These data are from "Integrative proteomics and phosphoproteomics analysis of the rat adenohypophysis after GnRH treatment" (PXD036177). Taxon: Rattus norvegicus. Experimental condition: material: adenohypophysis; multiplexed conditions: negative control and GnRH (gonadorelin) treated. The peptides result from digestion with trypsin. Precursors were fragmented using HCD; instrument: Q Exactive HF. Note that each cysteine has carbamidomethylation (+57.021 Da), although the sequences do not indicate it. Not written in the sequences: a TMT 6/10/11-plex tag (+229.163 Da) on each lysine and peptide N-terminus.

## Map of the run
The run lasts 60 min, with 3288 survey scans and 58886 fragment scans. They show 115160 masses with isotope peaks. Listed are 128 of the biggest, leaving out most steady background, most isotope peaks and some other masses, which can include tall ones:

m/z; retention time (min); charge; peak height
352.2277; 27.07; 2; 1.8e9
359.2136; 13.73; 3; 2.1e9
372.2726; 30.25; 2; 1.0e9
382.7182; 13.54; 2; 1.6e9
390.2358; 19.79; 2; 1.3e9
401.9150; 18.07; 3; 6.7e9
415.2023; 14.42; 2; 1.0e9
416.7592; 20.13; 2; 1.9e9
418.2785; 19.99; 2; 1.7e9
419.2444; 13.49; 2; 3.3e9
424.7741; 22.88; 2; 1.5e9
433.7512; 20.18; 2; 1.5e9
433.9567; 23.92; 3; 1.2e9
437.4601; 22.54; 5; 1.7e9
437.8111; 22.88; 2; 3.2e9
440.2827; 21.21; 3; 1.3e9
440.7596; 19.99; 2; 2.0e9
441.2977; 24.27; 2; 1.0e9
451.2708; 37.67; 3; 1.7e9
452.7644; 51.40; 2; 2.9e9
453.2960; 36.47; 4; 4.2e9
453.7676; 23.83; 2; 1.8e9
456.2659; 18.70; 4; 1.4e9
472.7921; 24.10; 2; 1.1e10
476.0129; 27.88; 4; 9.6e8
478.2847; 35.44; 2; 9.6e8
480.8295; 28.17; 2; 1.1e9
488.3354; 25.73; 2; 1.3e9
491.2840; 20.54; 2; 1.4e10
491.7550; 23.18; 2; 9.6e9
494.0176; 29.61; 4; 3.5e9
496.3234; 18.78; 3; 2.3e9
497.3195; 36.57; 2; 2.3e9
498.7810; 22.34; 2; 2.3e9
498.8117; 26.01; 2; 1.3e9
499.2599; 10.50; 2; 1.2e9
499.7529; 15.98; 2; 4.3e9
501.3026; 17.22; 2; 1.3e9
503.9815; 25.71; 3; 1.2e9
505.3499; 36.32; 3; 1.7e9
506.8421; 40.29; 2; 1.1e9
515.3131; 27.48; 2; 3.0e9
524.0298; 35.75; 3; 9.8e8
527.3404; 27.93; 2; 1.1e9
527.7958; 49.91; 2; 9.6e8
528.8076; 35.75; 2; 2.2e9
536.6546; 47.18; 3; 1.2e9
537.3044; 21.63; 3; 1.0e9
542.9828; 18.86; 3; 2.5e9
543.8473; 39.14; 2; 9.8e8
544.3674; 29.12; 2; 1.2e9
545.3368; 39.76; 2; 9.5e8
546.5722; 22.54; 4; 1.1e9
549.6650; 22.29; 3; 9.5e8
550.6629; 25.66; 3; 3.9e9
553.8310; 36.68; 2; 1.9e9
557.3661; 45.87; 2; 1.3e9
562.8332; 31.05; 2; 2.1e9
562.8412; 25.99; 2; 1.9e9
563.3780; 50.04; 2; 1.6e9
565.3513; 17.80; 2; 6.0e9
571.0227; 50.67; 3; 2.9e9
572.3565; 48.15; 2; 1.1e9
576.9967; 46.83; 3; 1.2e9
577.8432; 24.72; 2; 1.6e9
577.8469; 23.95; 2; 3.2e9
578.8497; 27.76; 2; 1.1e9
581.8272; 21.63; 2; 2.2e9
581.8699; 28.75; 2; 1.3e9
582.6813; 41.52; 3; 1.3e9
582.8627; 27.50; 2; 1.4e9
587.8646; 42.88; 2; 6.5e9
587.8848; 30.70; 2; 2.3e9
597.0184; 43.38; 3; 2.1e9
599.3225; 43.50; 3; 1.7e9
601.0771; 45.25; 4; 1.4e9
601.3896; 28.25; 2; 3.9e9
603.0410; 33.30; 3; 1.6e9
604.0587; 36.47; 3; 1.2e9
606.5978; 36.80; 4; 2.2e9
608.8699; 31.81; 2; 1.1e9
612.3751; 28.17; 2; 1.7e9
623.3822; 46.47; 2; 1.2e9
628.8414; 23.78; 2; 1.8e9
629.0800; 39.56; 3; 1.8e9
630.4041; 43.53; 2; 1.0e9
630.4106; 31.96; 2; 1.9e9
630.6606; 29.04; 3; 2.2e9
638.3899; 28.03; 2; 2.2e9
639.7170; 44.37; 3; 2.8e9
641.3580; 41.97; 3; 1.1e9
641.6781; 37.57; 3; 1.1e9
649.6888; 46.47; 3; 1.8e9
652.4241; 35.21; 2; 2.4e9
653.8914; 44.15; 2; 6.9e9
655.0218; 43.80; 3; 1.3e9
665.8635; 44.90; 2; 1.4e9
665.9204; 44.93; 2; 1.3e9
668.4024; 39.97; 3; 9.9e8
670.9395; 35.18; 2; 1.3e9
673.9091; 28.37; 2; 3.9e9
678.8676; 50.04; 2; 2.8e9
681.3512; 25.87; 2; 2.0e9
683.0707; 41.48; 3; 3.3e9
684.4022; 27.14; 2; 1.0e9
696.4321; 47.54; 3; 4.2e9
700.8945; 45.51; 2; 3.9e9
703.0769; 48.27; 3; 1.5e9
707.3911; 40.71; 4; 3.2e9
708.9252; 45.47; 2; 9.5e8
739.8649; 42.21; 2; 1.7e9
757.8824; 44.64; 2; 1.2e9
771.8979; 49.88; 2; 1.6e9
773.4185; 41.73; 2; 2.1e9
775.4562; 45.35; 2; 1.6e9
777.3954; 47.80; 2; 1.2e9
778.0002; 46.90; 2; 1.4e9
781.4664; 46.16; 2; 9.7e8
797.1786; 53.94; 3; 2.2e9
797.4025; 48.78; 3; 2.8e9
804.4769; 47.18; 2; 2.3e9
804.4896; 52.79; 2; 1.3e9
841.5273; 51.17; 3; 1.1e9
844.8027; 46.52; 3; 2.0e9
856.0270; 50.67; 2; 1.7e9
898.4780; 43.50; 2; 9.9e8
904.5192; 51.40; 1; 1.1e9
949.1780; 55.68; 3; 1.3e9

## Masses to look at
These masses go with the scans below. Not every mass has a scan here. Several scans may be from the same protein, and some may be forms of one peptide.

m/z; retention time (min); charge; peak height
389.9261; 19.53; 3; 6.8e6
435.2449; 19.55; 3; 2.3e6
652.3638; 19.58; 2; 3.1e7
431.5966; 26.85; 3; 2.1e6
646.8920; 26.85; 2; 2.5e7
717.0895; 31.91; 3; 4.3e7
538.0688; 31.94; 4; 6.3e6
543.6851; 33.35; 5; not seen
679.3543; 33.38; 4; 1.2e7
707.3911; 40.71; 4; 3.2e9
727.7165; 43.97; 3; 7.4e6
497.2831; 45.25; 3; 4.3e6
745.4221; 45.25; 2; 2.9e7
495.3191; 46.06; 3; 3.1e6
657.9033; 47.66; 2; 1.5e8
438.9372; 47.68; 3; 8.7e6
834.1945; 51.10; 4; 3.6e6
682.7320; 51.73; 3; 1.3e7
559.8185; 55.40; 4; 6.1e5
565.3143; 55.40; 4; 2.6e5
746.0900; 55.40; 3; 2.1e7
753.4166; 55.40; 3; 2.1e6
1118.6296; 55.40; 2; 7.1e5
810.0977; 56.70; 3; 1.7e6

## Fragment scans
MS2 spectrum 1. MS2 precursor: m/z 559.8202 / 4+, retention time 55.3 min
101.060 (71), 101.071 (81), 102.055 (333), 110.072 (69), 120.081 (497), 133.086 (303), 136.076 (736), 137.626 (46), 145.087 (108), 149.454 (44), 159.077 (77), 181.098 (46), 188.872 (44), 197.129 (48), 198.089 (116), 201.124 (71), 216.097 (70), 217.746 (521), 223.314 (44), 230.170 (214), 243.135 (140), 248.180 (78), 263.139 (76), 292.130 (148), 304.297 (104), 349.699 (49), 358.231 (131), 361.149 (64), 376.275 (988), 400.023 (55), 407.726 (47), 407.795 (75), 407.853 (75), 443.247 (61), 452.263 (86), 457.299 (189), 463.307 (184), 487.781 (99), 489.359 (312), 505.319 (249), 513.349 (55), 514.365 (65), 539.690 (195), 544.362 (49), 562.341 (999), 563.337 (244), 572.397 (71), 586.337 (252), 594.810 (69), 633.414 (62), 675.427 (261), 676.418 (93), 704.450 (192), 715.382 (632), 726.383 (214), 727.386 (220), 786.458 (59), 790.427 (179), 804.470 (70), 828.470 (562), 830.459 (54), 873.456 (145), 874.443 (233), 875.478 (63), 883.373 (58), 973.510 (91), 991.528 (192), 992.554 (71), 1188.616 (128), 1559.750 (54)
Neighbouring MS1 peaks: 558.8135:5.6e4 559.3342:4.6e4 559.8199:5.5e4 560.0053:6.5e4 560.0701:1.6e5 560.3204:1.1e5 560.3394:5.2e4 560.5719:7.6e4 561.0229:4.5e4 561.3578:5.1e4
Possible peptides:
* QVEELYQSLLELGEK [99%]
Source protein: Spectrin alpha chain, non-erythrocytic 1 (Sptan1, P16086)
Annotation: 101.07 (immonium Q) | 102.06 (immonium E) | 136.08 (immonium Y) | 198.09 (int(QS-18)) | 201.12 (int(SL)) | 216.10 (int(QS)) | 230.17 (intact tag) | 243.14 (int(EL)) | 292.13 (int(YQ)) | 358.23 (b1) | 376.28 (y1) | 457.30 (b2) | 505.32 (y2) | 562.34 (y3) | 586.34 (b3) | 675.43 (y4) | 715.38 (b4) | 786.46 (y5-18) | 804.47 (y5) | 828.47 (b5) | 973.51 (b6-18) | 991.53 (b6) | 1188.62 (b8-18)

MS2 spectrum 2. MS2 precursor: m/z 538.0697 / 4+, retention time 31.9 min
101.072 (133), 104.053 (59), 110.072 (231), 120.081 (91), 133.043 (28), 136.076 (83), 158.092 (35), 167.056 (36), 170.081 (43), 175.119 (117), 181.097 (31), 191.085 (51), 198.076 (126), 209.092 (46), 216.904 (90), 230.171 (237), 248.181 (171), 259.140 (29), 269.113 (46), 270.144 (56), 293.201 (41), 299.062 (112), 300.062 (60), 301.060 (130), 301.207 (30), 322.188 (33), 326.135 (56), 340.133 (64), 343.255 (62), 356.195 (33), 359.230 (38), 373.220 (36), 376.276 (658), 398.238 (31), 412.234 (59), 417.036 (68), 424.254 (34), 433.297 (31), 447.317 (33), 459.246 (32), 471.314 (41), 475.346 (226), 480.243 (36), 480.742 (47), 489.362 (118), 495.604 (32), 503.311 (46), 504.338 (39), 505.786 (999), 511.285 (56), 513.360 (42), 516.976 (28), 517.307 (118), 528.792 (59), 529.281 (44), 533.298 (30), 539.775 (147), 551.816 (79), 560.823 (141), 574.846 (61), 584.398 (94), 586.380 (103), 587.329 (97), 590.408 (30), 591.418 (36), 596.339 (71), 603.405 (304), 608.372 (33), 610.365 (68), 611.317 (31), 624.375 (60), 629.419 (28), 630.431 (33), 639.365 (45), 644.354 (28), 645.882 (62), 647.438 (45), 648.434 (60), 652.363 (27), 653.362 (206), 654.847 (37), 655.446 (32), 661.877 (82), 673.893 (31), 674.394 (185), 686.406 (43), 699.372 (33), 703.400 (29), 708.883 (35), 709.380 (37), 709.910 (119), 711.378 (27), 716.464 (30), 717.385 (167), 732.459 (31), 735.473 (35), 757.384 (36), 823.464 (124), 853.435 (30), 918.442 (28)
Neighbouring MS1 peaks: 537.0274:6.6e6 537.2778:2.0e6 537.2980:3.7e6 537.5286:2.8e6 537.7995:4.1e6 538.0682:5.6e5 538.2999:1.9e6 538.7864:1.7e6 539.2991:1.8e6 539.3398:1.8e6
Possible peptides:
* LQQSHPLSANQIQVK [99%]
Source protein: Spectrin alpha chain, non-erythrocytic 1 (Sptan1, P16086)
Annotation: 101.07 (immonium Q) | 110.07 (immonium H) | 230.17 (intact tag) | 343.26 (b1) | 356.20 (int(NQI)) | 376.28 (y1) | 412.23 (b5^2) | 471.31 (b2) | 475.35 (y2) | 517.31 (b7^2) | 551.82 (b8-18^2) | 560.82 (b8^2) | 586.38 (y3-17) | 587.33 (b9-18^2) | 596.34 (b9^2) | 603.41 (y3) | 611.32 (int(PLSANQ)) | 644.35 (b10-18^2) | 653.36 (b10^2) | 686.41 (b4) | 708.88 (b11-17^2) | 709.38 (b11-17^2 13C) | 717.39 (b11^2) | 823.46 (b5)

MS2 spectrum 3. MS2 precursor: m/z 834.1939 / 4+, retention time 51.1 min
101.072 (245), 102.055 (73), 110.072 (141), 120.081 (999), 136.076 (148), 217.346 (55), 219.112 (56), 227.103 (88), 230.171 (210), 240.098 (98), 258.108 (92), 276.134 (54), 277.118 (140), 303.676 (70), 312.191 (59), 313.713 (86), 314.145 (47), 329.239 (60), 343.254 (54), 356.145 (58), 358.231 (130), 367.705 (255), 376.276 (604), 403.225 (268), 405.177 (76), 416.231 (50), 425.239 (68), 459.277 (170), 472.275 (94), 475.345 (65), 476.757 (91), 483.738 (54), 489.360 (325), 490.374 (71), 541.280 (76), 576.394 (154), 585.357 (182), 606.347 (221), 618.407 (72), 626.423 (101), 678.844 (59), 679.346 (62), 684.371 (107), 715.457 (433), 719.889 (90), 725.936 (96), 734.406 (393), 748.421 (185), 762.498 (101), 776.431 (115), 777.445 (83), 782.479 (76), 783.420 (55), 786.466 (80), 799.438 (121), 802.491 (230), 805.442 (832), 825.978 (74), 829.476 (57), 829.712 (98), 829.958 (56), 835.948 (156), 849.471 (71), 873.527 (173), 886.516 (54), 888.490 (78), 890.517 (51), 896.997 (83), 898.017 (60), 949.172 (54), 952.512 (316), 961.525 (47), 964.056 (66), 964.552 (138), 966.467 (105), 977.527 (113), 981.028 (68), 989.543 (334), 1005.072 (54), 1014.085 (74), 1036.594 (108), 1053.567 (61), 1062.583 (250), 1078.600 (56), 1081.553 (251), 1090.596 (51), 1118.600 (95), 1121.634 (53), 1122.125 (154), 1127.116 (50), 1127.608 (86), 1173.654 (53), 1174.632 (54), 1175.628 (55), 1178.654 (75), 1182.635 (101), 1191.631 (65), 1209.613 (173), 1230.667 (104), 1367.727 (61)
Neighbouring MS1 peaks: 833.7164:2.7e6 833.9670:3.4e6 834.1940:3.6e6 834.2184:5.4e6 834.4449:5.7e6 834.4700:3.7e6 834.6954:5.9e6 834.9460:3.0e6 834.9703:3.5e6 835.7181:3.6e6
Possible peptides:
* AGTFQAFEQFGQQLLAHGHYASPEIK [99%]
Source protein: Spectrin alpha chain, non-erythrocytic 1 (Sptan1, P16086)
Annotation: 101.07 (immonium Q) | 102.06 (immonium E) | 110.07 (immonium H) | 120.08 (immonium F) | 136.08 (immonium Y) | 219.11 (int(AF)) | 227.10 (int(PE)) | 230.17 (intact tag) | 240.10 (int(EQ-18)) | 258.11 (int(EQ)) | 276.13 (int(FQ)) | 277.12 (int(FE)) | 314.15 (int(GQQ)) | 358.23 (b2) | 376.28 (y1) | 405.18 (int(FEQ)) | 459.28 (b3) | 489.36 (y2) | 606.35 (b4) | 618.41 (y3) | 684.37 (y10^2) | 715.46 (y4) | 719.89 (y11^2) | 734.41 (b5) | 776.43 (y12^2) | 777.45 (a6) | 802.49 (y5) | 805.44 (b6) | 873.53 (y6) | 888.49 (y14-17^2) | 897.00 (y14^2) | 952.51 (b7) | 981.03 (y16-17^2) | 989.54 (y16^2) | 1036.59 (y7) | 1053.57 (a8) | 1081.55 (b8) | 1118.60 (y18-17^2) | 1127.12 (y18^2) | 1127.61 (y18^2 13C) | 1173.65 (y8) | 1182.64 (y19-18^2) | 1191.63 (y19^2) | 1209.61 (b9) | 1230.67 (y9) | 1367.73 (y10)
Likely also present: NQIYTQLSEVDQIKEDLTEHIK [z=4] - 472.28 (b2) | 585.36 (b3) | 626.42 (y3) | 748.42 (b4) | 849.47 (b5) | 977.53 (b6)

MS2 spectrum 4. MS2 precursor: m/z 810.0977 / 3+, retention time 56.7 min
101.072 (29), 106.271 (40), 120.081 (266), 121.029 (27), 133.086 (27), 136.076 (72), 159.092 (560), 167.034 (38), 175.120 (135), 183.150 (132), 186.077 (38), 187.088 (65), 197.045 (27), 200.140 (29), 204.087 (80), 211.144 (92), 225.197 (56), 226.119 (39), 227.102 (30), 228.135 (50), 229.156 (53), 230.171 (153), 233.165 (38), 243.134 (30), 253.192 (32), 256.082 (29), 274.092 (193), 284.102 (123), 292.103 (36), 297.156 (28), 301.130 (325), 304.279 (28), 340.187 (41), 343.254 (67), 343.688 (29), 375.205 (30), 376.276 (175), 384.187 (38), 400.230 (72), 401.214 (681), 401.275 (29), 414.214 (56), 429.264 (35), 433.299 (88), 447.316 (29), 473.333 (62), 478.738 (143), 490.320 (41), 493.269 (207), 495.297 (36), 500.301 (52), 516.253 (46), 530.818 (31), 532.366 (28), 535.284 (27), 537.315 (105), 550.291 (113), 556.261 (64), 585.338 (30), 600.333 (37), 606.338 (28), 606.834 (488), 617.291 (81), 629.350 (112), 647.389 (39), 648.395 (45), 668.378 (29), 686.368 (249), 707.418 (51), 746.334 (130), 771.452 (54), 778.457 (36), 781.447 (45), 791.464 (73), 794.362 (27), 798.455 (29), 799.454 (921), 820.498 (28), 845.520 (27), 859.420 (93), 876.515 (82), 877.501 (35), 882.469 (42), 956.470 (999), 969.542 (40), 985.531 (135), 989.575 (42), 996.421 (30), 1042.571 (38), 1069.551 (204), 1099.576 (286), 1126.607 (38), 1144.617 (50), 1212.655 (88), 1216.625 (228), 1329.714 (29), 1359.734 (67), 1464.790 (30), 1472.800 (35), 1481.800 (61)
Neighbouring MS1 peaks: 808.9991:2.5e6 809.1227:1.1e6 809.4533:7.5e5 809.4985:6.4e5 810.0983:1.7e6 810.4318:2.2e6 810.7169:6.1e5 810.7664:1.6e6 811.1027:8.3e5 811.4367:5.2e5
Possible peptides:
* AQAEGLWNLFLPLETDPER [99%]
Source protein: Acyl-CoA dehydrogenase family, member 10 (Acad10, A0ABZ3NNP8)
Annotation: 101.07 (immonium Q) | 120.08 (immonium F) | 159.09 (immonium W) | 175.12 (y1) | 183.15 (int(LP-28)) | 200.14 (int(NL-28)) | 211.14 (int(LP)) | 227.10 (int(PE)) | 228.14 (int(NL)) | 230.17 (intact tag) | 243.13 (int(LE)) | 301.13 (int(WN)) | 340.19 (int(PLE)) | 375.21 (int(NLF)) | 384.19 (y3-17) | 401.21 (y3) | 401.28 (a2) | 414.21 (int(LWN)) | 429.26 (b2) | 478.74 (y8^2) | 500.30 (b3) | 535.28 (y9^2) | 556.26 (int(PLETD)) | 617.29 (y5) | 629.35 (b4) | 686.37 (b5) | 746.33 (y6) | 781.45 (b6-18) | 799.45 (b6) | 859.42 (y7) | 956.47 (y8) | 985.53 (b7) | 1069.55 (y9) | 1099.58 (b8) | 1212.66 (b9) | 1216.63 (y10) | 1329.71 (y11) | 1359.73 (b10) | 1472.80 (b11)

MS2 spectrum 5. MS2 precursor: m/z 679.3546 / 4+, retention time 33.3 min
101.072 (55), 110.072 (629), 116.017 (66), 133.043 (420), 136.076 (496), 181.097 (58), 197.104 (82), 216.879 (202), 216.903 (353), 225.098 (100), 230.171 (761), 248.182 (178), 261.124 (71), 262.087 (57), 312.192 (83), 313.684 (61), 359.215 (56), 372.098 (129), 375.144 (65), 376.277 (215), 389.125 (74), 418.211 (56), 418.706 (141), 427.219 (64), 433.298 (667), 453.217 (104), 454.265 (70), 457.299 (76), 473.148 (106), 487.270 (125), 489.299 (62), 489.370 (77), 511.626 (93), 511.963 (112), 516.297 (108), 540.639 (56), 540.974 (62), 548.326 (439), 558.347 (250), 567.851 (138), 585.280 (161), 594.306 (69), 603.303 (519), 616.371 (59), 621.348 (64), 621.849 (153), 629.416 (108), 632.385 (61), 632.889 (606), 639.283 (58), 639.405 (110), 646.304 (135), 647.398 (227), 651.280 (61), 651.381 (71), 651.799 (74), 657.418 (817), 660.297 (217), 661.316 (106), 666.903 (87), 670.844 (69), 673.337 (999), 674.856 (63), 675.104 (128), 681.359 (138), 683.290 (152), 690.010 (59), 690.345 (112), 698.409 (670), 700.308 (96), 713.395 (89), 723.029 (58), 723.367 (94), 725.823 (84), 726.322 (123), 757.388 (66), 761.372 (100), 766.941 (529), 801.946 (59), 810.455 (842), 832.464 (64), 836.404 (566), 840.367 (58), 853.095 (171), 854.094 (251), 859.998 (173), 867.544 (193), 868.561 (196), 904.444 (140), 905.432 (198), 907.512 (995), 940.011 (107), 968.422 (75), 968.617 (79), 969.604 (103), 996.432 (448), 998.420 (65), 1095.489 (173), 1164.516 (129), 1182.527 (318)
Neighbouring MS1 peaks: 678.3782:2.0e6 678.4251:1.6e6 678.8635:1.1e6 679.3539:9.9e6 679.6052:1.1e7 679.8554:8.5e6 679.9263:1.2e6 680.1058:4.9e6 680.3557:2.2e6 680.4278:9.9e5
Possible peptides:
* EQADYCVSHMKPYVDGK [99%]
Source protein: Spectrin alpha chain, non-erythrocytic 1 (Sptan1, P16086)
Annotation: 101.07 (immonium Q) | 110.07 (immonium H) | 133.04 (immonium C(cam)) | 136.08 (immonium Y) | 197.10 (int(SH-28)) | 225.10 (int(SH)) | 230.17 (intact tag) | 261.12 (int(PY)) | 359.22 (b1) | 376.28 (y1) | 433.30 (y2) | 454.27 (y6^2) | 487.27 (b2) | 511.63 (y9^3) | 511.96 (y9^3 13C) | 540.64 (y10^3) | 540.97 (y10^3 13C) | 548.33 (y3) | 603.30 (b11^3) | 632.89 (y7^2) | 647.40 (y4) | 660.30 (b9^2) | 673.34 (b4) | 674.86 (precursor-18^4) | 675.10 (precursor-17^4) | 681.36 (y13^3) | 690.01 (b13^3) | 690.35 (b13^3 13C) | 698.41 (y8^2) | 713.40 (int(SHMK)) | 723.03 (b14^3) | 723.37 (b14^3 13C) | 725.82 (b10^2) | 726.32 (b10^2 13C) | 761.37 (b15^3) | 766.94 (y9^2) | 801.95 (y10-17^2) | 810.46 (y5) | 836.40 (b5) | 860.00 (y11^2) | 904.44 (b11^2) | 907.51 (y6) | 940.01 (y12^2) | 996.43 (b6) | 1095.49 (b7) | 1164.52 (b8-18) | 1182.53 (b8)

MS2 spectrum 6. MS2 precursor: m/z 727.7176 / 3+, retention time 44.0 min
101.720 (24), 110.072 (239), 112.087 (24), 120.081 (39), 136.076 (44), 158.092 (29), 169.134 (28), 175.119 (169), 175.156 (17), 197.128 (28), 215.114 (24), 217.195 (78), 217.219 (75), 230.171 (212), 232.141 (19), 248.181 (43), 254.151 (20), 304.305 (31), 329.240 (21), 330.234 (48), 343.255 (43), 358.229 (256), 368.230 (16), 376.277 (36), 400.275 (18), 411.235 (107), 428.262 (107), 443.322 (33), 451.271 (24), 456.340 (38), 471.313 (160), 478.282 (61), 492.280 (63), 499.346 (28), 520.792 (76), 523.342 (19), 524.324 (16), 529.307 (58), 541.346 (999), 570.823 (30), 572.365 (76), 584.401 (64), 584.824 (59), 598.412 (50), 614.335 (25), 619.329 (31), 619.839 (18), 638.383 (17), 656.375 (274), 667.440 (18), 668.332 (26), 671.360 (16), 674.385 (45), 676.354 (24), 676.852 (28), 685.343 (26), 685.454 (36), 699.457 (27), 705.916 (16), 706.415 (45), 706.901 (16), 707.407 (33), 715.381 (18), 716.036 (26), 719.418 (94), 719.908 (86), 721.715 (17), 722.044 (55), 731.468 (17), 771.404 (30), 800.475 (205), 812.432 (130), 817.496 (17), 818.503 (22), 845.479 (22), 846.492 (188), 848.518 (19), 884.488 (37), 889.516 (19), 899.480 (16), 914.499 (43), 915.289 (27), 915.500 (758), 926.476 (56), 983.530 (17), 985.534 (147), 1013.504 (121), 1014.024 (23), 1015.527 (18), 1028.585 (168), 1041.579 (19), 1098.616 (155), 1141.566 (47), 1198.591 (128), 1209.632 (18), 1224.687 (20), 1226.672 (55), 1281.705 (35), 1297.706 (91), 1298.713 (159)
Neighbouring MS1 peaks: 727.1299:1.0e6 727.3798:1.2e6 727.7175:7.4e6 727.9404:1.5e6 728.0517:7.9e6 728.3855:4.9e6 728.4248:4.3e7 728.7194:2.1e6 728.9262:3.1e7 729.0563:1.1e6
Possible peptides:
* LLQFDHGQSNPTYYIR [99%]
Source protein: Acyl-CoA dehydrogenase family, member 10 (Acad10, A0ABZ3NNP8)
Annotation: 110.07 (immonium H) | 112.09 (immonium R-17) | 120.08 (immonium F) | 136.08 (immonium Y) | 158.09 (y1-17) | 175.12 (y1) | 230.17 (intact tag) | 343.26 (b1) | 451.27 (y3) | 456.34 (b2) | 492.28 (b6^2) | 520.79 (b7^2) | 584.40 (b3) | 584.82 (b8^2) | 614.34 (y4) | 619.33 (b9-18^2) | 668.33 (y11^2) | 676.35 (b10-18^2) | 676.85 (b10-17^2) | 715.38 (y5) | 721.72 (precursor-18^3) | 722.04 (precursor-17^3) | 731.47 (b4) | 812.43 (y6) | 818.50 (a5) | 846.49 (b5) | 926.48 (y7) | 1013.50 (y8) | 1141.57 (y9) | 1198.59 (y10)

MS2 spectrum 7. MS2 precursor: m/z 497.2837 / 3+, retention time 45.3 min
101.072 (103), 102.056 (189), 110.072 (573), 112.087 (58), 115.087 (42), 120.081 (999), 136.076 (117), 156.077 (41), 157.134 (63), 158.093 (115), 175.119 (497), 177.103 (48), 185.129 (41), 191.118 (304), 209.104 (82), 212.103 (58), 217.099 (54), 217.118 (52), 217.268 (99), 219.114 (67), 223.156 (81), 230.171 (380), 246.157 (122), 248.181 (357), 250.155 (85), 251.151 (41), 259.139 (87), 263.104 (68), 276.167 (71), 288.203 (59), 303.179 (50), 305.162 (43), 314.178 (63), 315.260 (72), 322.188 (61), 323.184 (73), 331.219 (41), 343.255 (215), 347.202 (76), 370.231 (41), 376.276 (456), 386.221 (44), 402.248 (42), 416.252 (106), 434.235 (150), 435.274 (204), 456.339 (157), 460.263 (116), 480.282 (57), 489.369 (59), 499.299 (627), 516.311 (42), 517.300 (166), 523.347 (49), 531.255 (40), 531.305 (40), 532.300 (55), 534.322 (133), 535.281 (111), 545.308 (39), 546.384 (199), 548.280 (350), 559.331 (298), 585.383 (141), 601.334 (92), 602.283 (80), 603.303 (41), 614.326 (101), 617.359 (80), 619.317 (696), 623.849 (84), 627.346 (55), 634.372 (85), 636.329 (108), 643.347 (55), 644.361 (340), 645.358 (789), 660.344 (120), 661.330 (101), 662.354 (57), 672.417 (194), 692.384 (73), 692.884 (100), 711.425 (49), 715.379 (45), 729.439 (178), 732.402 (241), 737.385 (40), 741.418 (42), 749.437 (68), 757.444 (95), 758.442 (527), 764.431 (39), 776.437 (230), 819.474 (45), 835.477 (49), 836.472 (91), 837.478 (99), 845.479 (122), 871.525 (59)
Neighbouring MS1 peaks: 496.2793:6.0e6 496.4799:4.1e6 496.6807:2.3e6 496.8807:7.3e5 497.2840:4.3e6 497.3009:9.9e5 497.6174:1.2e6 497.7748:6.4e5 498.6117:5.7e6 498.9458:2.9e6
Possible peptides:
* WTQLLANSATR [99%]
Source protein: Spectrin alpha chain, non-erythrocytic 1 (Sptan1, P16086)
Annotation: 101.07 (immonium Q) | 112.09 (immonium R-17) | 158.09 (y1-17) | 175.12 (y1) | 230.17 (intact tag) | 259.14 (y2-17) | 276.17 (y2) | 347.20 (y3) | 416.25 (b1) | 434.24 (y4) | 517.30 (b2) | 531.26 (y5-17) | 548.28 (y5) | 617.36 (a3) | 619.32 (y6) | 627.35 (b3-18) | 645.36 (b3) | 715.38 (y7-17) | 732.40 (y7) | 741.42 (b4-17) | 758.44 (b4) | 845.48 (y8) | 871.53 (b5)

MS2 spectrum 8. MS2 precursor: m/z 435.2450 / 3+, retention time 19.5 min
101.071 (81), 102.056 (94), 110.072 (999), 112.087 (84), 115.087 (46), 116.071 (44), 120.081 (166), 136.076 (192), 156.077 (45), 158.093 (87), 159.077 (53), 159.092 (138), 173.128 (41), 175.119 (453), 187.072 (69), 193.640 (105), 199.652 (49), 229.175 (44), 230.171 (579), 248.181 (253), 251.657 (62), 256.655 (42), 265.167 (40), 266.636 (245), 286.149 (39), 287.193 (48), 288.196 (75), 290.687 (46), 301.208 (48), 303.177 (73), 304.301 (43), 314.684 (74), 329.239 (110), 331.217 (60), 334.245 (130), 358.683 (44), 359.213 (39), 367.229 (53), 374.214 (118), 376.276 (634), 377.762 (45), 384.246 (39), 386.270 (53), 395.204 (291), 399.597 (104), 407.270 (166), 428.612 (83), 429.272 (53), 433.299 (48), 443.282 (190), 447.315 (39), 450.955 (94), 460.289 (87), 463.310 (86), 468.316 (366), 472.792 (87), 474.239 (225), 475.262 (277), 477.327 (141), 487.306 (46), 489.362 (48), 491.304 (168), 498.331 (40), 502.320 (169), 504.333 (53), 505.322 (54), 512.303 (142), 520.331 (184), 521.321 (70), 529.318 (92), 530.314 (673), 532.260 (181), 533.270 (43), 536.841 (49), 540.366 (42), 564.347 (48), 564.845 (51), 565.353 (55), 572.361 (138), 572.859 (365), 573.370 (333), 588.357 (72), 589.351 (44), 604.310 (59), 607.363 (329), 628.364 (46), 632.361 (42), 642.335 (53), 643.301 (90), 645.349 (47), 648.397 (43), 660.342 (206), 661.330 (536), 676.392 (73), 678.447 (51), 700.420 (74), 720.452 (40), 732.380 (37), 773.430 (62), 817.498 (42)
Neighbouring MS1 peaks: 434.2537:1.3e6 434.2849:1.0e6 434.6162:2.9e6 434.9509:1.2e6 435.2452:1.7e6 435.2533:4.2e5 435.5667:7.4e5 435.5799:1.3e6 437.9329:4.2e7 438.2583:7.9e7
Possible peptides:
* VNSLGETAQR [99%]
Source protein: Spectrin alpha chain, non-erythrocytic 1 (Sptan1, P16086)
Annotation: 101.07 (immonium Q) | 102.06 (immonium E) | 112.09 (immonium R-17) | 158.09 (y1-17) | 175.12 (y1) | 230.17 (intact tag) | 286.15 (y2-17) | 303.18 (y2) | 329.24 (b1) | 374.21 (y3) | 443.28 (b2) | 475.26 (y4) | 502.32 (a3) | 512.30 (b3-18) | 530.31 (b3) | 604.31 (y5) | 661.33 (y6) | 700.42 (b5)

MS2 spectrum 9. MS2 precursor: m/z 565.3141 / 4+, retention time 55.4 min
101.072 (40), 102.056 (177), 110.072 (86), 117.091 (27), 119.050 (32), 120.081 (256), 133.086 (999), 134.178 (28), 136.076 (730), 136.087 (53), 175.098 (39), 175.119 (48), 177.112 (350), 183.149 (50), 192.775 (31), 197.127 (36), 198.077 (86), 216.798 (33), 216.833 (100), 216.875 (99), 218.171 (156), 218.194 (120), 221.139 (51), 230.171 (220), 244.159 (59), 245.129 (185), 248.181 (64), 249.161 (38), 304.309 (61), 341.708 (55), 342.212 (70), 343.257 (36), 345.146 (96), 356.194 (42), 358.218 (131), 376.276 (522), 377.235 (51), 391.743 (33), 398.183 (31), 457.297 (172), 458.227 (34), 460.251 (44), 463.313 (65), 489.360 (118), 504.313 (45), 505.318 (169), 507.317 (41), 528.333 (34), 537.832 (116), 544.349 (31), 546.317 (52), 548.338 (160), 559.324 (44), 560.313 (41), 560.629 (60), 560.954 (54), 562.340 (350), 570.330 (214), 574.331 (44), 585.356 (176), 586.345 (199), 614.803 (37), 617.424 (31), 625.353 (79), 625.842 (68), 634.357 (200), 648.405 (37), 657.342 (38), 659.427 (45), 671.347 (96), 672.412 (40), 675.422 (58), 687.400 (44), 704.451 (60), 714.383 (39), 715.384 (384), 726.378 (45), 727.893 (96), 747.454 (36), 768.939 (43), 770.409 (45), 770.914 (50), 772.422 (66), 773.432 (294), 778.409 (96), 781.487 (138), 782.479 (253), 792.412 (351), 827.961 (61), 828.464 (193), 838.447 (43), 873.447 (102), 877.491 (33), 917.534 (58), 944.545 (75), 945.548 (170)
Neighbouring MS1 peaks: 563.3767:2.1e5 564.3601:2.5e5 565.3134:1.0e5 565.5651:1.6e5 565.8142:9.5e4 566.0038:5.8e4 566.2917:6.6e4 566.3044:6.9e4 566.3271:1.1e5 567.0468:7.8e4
Compared with scan 1, this peptide measures about 21.98 Da heavier. Recurring here: scan 1's b2, b3, b4, b5, y1, y2, y3 and y4.
Possible peptides:
* QVEELYQSLLELGEK and a sodium ion in place of a proton (+21.982 Da), position not fixed by the fragments [90%]
Source protein: Spectrin alpha chain, non-erythrocytic 1 (Sptan1, P16086)
Annotation: 101.07 (immonium Q) | 102.06 (immonium E) | 136.08 (immonium Y) | 230.17 (intact tag) | 244.16 (y2-18^2) | 376.28 (y1) | 457.30 (b2) | 505.32 (y2) | 562.34 (y3) | 570.33 (y8^2) | 586.35 (b3) | 625.35 (y9-18^2) | 625.84 (y9-17^2) | 634.36 (y9^2) | 675.42 (y4) | 715.38 (b4) | 772.42 (y11^2) | 828.46 (b5)

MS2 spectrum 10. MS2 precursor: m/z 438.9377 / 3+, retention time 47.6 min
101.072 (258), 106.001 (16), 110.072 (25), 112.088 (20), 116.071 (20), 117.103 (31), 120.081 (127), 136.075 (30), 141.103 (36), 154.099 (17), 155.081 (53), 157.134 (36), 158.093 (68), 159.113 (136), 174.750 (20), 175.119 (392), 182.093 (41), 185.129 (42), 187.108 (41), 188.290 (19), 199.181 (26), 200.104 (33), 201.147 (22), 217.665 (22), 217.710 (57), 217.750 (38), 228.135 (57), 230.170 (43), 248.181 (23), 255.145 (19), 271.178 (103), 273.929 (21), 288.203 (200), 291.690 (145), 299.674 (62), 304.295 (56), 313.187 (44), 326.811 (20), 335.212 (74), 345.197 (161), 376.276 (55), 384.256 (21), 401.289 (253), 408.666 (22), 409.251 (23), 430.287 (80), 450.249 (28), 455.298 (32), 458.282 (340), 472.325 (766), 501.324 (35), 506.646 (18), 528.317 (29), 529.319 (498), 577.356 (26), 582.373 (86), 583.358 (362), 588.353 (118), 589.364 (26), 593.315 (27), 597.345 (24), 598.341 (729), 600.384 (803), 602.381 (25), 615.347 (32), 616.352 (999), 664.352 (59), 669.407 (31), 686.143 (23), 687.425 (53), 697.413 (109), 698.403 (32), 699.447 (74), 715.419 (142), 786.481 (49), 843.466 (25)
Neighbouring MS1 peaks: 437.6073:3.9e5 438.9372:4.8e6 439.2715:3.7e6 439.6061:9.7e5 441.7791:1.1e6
Possible peptides:
* DLASVQALLR [99%]
Source protein: Spectrin alpha chain, non-erythrocytic 1 (Sptan1, P16086)
Annotation: 101.07 (immonium Q) | 112.09 (immonium R-17) | 157.13 (int(LA-28)) | 158.09 (y1-17) | 159.11 (int(SV-28)) | 175.12 (y1) | 185.13 (int(LA)) | 187.11 (int(SV)) | 200.10 (int(QA)) | 201.15 (y3^2) | 228.14 (int(VQ)) | 230.17 (intact tag) | 271.18 (y2-17) | 288.20 (y2) | 313.19 (int(QAL)) | 345.20 (b1) | 401.29 (y3) | 430.29 (a2) | 455.30 (y4-17) | 458.28 (b2) | 472.33 (y4) | 501.32 (a3) | 529.32 (b3) | 583.36 (y5-17) | 588.35 (a4) | 598.34 (b4-18) | 600.38 (y5) | 616.35 (b4) | 687.43 (a5) | 697.41 (b5-18) | 699.45 (y6) | 715.42 (b5) | 786.48 (y7)

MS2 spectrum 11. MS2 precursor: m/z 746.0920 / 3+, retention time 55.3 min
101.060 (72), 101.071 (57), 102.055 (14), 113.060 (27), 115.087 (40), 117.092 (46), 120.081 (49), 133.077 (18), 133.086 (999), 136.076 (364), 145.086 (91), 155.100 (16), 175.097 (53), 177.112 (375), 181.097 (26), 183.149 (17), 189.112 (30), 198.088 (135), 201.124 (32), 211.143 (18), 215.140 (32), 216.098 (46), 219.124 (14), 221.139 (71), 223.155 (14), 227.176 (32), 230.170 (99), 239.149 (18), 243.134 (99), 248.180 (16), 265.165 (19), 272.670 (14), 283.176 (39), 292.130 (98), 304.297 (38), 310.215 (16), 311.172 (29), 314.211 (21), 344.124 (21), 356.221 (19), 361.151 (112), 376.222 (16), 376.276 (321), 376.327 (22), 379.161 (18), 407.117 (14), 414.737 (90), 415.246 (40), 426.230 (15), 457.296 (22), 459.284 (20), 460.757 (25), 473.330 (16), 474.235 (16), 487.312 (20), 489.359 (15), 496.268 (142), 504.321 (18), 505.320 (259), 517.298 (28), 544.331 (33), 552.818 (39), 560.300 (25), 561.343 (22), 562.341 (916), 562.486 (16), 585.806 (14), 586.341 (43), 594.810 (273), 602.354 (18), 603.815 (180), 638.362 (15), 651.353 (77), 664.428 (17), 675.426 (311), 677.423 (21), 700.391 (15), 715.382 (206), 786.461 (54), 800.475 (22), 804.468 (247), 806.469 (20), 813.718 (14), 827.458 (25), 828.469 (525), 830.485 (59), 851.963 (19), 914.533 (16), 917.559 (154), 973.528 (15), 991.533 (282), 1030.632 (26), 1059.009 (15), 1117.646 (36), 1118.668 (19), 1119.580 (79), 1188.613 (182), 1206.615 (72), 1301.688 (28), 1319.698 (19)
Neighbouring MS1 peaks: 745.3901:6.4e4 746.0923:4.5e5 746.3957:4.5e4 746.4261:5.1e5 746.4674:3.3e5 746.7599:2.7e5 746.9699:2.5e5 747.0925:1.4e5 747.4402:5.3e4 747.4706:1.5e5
The same neutral mass as scan 1, at another charge and at about the same time. Recurring here: that scan's b4, b5, b6, y1, y2, y3, y4 and y5.
Possible peptides:
* QVEELYQSLLELGEK [99%]
Source protein: Spectrin alpha chain, non-erythrocytic 1 (Sptan1, P16086)
Annotation: 101.07 (immonium Q) | 102.06 (immonium E) | 136.08 (immonium Y) | 198.09 (int(QS-18)) | 201.12 (int(SL)) | 215.14 (int(EL-28)) | 216.10 (int(QS)) | 227.18 (int(LL)) | 230.17 (intact tag) | 243.13 (int(EL)) | 272.67 (y3-18^2) | 292.13 (int(YQ)) | 314.21 (int(SLL)) | 356.22 (int(LLE)) | 361.15 (int(YQS-18)) | 376.28 (y1) | 379.16 (int(YQS)) | 457.30 (b2) | 459.28 (y6^2) | 487.31 (y2-18) | 505.32 (y2) | 544.33 (y3-18) | 562.34 (y3) | 586.34 (b3) | 675.43 (y4) | 715.38 (b4) | 786.46 (y5-18) | 800.48 (a5) | 804.47 (y5) | 828.47 (b5) | 917.56 (y6) | 973.53 (b6-18) | 991.53 (b6) | 1030.63 (y7) | 1119.58 (b7) | 1188.61 (b8-18) | 1206.62 (b8) | 1301.69 (b9-18) | 1319.70 (b9)

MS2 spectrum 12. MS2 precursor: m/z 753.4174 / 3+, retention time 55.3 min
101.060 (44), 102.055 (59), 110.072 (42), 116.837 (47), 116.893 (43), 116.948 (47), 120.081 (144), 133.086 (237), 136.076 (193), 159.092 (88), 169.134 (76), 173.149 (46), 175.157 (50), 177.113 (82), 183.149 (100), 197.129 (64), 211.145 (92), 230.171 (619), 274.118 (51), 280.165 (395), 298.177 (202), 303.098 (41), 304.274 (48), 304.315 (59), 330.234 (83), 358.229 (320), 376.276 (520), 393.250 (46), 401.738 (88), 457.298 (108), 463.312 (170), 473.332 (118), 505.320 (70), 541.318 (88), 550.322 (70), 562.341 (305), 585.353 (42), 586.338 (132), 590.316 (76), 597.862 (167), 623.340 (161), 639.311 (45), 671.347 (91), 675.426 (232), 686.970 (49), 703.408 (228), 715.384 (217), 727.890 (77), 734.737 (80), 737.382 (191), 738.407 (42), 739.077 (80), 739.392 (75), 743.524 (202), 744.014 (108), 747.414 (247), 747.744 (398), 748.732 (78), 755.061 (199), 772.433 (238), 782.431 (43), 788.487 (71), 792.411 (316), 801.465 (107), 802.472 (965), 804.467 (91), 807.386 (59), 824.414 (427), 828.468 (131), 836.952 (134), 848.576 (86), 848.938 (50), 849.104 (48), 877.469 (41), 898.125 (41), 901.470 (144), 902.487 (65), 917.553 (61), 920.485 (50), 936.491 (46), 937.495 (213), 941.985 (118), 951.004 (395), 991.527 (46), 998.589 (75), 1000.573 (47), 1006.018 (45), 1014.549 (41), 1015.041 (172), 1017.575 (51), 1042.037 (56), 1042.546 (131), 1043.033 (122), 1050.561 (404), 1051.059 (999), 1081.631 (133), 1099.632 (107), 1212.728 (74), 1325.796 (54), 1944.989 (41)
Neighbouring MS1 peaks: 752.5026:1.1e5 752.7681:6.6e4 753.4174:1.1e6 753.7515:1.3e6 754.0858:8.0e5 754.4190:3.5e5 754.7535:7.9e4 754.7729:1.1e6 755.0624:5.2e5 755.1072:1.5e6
The same neutral mass and time as scan 9, whose b2, b3, b4, b5, y2, y3, y4 and y11^2 are here too. So this is probably the same peptide, although on its own this scan gives no match.
Possible peptides: not identified

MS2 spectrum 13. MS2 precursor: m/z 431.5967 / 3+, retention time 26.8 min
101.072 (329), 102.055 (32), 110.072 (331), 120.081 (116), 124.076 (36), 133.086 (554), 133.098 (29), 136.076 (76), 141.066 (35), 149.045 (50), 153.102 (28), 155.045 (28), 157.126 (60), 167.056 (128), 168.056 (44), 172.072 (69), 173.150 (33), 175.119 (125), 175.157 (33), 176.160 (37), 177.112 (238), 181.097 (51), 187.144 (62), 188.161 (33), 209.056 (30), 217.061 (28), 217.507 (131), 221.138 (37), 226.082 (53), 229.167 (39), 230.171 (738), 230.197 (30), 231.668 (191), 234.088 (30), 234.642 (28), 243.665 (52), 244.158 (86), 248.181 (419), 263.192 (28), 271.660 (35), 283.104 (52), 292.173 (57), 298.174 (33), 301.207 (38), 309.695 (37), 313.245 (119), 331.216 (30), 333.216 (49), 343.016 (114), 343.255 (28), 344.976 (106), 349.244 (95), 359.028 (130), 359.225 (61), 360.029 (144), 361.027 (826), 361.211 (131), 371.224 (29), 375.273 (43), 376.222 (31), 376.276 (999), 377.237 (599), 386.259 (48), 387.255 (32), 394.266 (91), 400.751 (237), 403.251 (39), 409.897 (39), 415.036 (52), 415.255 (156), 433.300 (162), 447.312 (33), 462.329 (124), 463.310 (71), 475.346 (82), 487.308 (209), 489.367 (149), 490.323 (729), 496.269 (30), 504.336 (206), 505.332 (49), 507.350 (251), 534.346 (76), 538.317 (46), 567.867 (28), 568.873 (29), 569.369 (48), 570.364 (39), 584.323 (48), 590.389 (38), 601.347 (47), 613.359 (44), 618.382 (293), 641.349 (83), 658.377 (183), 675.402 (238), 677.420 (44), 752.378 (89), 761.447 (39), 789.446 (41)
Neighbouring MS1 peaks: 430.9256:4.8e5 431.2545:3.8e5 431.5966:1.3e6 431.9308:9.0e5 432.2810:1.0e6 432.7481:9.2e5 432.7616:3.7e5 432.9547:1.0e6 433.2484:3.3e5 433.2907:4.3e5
Possible peptides:
* FIQGNQK [99%]
Source protein: Unconventional myosin-Ib (Myo1b, Q05096)
Annotation: 101.07 (immonium Q) | 120.08 (immonium F) | 230.17 (intact tag) | 244.16 (y2-17^2) | 309.70 (y3^2) | 349.24 (a1) | 376.28 (y1) | 377.24 (b1) | 462.33 (a2) | 487.31 (y2-17) | 490.32 (b2) | 504.34 (y2) | 590.39 (a3) | 618.38 (b3) | 658.38 (b4-17) | 675.40 (b4) | 761.45 (a5) | 789.45 (b5)

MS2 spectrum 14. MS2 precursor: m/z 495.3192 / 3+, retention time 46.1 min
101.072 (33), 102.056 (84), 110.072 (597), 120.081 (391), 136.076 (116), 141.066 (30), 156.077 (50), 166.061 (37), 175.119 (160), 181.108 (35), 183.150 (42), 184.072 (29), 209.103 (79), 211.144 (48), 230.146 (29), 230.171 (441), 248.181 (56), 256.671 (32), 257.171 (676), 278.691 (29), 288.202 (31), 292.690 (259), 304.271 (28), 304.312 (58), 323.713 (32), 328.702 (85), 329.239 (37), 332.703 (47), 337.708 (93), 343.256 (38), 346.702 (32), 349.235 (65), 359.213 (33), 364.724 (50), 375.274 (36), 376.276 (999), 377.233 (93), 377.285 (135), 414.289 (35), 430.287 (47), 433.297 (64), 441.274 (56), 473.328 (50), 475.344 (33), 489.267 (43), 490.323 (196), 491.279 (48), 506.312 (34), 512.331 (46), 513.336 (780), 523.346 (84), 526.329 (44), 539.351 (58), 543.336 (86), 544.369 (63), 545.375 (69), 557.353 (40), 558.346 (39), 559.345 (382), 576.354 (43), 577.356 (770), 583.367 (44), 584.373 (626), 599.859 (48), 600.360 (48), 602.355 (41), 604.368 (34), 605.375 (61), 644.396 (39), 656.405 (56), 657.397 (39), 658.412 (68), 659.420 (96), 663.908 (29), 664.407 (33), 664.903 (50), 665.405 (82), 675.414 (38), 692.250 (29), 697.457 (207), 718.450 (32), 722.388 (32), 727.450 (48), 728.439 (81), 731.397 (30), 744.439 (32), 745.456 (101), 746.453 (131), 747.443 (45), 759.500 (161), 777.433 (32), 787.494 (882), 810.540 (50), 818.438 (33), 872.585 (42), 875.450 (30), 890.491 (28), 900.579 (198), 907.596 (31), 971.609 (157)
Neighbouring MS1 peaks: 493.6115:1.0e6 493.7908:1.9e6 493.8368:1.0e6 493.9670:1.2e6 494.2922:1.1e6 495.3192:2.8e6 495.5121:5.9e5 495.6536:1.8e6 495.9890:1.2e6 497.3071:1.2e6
Possible peptides:
* FLSPLLAHK [99%]
Source protein: Ammonium transporter Rh type A (Rhag, Q7TNK7)
Annotation: 110.07 (immonium H) | 120.08 (immonium F) | 181.11 (int(AH-28)) | 183.15 (int(PL-28)) | 209.10 (int(AH)) | 211.14 (int(PL)) | 230.17 (intact tag) | 257.17 (y2^2) | 292.69 (y3^2) | 349.24 (y4^2) | 376.28 (y1) | 490.32 (b2) | 513.34 (y2) | 559.35 (b3-18) | 577.36 (b3) | 584.37 (y3) | 697.46 (y4) | 759.50 (a5) | 787.49 (b5) | 810.54 (y5) | 872.59 (a6) | 900.58 (b6) | 907.60 (y6) | 971.61 (b7)

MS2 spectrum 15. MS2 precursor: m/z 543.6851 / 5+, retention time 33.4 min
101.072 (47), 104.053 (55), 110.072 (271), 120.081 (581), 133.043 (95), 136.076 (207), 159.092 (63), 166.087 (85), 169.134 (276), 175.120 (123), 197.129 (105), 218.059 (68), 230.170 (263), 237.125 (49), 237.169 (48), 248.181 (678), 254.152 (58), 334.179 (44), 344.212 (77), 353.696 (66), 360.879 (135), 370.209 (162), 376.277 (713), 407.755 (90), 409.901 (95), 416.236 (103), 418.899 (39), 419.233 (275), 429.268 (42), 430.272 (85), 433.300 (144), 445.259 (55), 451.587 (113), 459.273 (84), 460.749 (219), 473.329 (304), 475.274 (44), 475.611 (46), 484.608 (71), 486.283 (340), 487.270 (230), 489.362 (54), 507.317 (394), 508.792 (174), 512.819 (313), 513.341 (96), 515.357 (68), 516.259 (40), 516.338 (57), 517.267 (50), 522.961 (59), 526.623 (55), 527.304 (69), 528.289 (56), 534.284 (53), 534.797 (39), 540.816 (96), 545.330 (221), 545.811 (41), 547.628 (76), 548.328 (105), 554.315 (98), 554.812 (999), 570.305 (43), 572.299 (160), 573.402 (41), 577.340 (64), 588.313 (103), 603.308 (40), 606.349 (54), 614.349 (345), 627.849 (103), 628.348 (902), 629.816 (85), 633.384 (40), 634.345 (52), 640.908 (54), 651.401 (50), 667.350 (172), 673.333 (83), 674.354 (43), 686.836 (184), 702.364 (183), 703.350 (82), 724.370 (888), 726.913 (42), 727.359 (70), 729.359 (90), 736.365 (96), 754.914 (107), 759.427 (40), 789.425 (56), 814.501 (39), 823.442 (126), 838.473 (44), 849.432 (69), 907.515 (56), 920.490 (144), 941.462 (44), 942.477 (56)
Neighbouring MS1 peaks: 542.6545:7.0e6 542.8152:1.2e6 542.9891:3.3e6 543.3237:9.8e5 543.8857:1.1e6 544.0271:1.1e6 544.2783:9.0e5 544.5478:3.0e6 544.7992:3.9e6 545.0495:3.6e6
The same neutral mass as scan 5, in a different charge state and at about the same time. Shared peaks include that scan's b2, b4, b11^3, y1, y2, y3 and y6.
Possible peptides:
* EQADYCVSHMKPYVDGK [90%]
Source protein: Spectrin alpha chain, non-erythrocytic 1 (Sptan1, P16086)
Annotation: 101.07 (immonium Q) | 104.05 (immonium M) | 110.07 (immonium H) | 133.04 (immonium C(cam)) | 136.08 (immonium Y) | 230.17 (intact tag) | 376.28 (y1) | 433.30 (y2) | 445.26 (y6-18^2) | 459.27 (a2) | 487.27 (b2) | 548.33 (y3) | 603.31 (b11^3) | 673.33 (b4) | 907.52 (y6)

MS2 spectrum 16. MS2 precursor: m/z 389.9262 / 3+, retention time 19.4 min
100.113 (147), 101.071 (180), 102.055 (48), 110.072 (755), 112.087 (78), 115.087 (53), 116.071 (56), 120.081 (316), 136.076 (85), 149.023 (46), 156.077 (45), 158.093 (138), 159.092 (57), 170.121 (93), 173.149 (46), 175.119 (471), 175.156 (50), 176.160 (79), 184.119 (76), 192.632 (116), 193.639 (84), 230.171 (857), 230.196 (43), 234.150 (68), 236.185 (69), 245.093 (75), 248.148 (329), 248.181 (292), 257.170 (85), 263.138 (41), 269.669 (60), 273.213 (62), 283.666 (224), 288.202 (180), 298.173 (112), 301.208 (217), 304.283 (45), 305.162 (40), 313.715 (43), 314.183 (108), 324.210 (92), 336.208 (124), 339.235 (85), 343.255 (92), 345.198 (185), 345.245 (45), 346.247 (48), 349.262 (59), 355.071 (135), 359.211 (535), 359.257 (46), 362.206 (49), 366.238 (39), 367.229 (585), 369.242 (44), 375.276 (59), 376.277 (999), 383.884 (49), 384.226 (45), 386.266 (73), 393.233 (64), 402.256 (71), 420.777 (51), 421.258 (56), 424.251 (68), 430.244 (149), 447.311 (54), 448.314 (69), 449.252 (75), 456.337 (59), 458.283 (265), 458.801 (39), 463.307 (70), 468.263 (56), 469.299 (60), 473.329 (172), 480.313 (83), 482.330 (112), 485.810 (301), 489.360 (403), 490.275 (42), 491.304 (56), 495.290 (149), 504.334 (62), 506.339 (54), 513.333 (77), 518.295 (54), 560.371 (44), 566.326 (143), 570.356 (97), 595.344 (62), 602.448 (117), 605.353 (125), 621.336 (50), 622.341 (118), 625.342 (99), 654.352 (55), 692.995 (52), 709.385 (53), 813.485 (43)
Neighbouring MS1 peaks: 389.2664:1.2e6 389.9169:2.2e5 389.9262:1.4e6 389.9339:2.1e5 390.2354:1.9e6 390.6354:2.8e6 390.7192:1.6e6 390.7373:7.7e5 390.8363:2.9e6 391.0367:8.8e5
Possible peptides:
* AGHALIK [98%]
Source protein: Unconventional myosin-Ib (Myo1b, Q05096)
Annotation: 110.07 (immonium H) | 230.17 (intact tag) | 248.15 (b3^2) | 273.21 (a1) | 283.67 (b4^2) | 301.21 (b1) | 376.28 (y1) | 489.36 (y2) | 495.29 (b3) | 566.33 (b4) | 602.45 (y3)

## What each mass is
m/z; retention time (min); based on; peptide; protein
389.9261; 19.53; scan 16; AGHALIK; Myo1b
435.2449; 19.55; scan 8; VNSLGETAQR; Sptan1
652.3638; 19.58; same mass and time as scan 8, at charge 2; VNSLGETAQR; Sptan1
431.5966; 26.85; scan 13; FIQGNQK; Myo1b
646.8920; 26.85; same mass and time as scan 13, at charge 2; FIQGNQK; Myo1b
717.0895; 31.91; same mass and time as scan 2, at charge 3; LQQSHPLSANQIQVK; Sptan1
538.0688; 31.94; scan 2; LQQSHPLSANQIQVK; Sptan1
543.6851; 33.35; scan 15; EQADYCVSHMKPYVDGK; Sptan1
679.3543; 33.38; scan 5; EQADYCVSHMKPYVDGK; Sptan1
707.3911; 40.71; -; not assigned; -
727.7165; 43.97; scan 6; LLQFDHGQSNPTYYIR; Acad10
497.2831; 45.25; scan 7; WTQLLANSATR; Sptan1
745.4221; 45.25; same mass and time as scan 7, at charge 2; WTQLLANSATR; Sptan1
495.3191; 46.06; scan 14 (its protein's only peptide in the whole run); FLSPLLAHK; Rhag (rests on one peptide)
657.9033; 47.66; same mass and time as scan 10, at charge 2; DLASVQALLR; Sptan1
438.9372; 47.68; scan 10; DLASVQALLR; Sptan1
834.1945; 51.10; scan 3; AGTFQAFEQFGQQLLAHGHYASPEIK; Sptan1
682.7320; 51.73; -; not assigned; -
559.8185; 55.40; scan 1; QVEELYQSLLELGEK; Sptan1
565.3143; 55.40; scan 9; QVEELYQSLLELGEK and a sodium ion in place of a proton (+21.982 Da), position not fixed by the fragments; Sptan1
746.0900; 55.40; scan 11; QVEELYQSLLELGEK; Sptan1
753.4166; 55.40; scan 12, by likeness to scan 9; QVEELYQSLLELGEK + a sodium ion in place of a proton (+21.982 Da) (site open); Sptan1
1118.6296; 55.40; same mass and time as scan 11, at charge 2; QVEELYQSLLELGEK; Sptan1
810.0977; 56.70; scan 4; AQAEGLWNLFLPLETDPER; Acad10

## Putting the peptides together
- Scans 1, 2, 3, 5, 7, 8, 9, 10, 11 and 15: 7 peptides of Spectrin alpha chain, non-erythrocytic 1 (Sptan1, P16086). These scans cover residues 286-295, 321-335, 1068-1082, 1289-1298, 1392-1417, 2065-2075 and 2436-2452 of its 2472 residues.
- Scans 4 and 6: 2 peptides of Acyl-CoA dehydrogenase family, member 10 (Acad10, A0ABZ3NNP8). These scans cover residues 288-303 and 708-726 of its 1100 residues.
- Scans 13 and 16: 2 peptides of Unconventional myosin-Ib (Myo1b, Q05096). These scans cover residues 545-551 and 1110-1116 of its 1136 residues.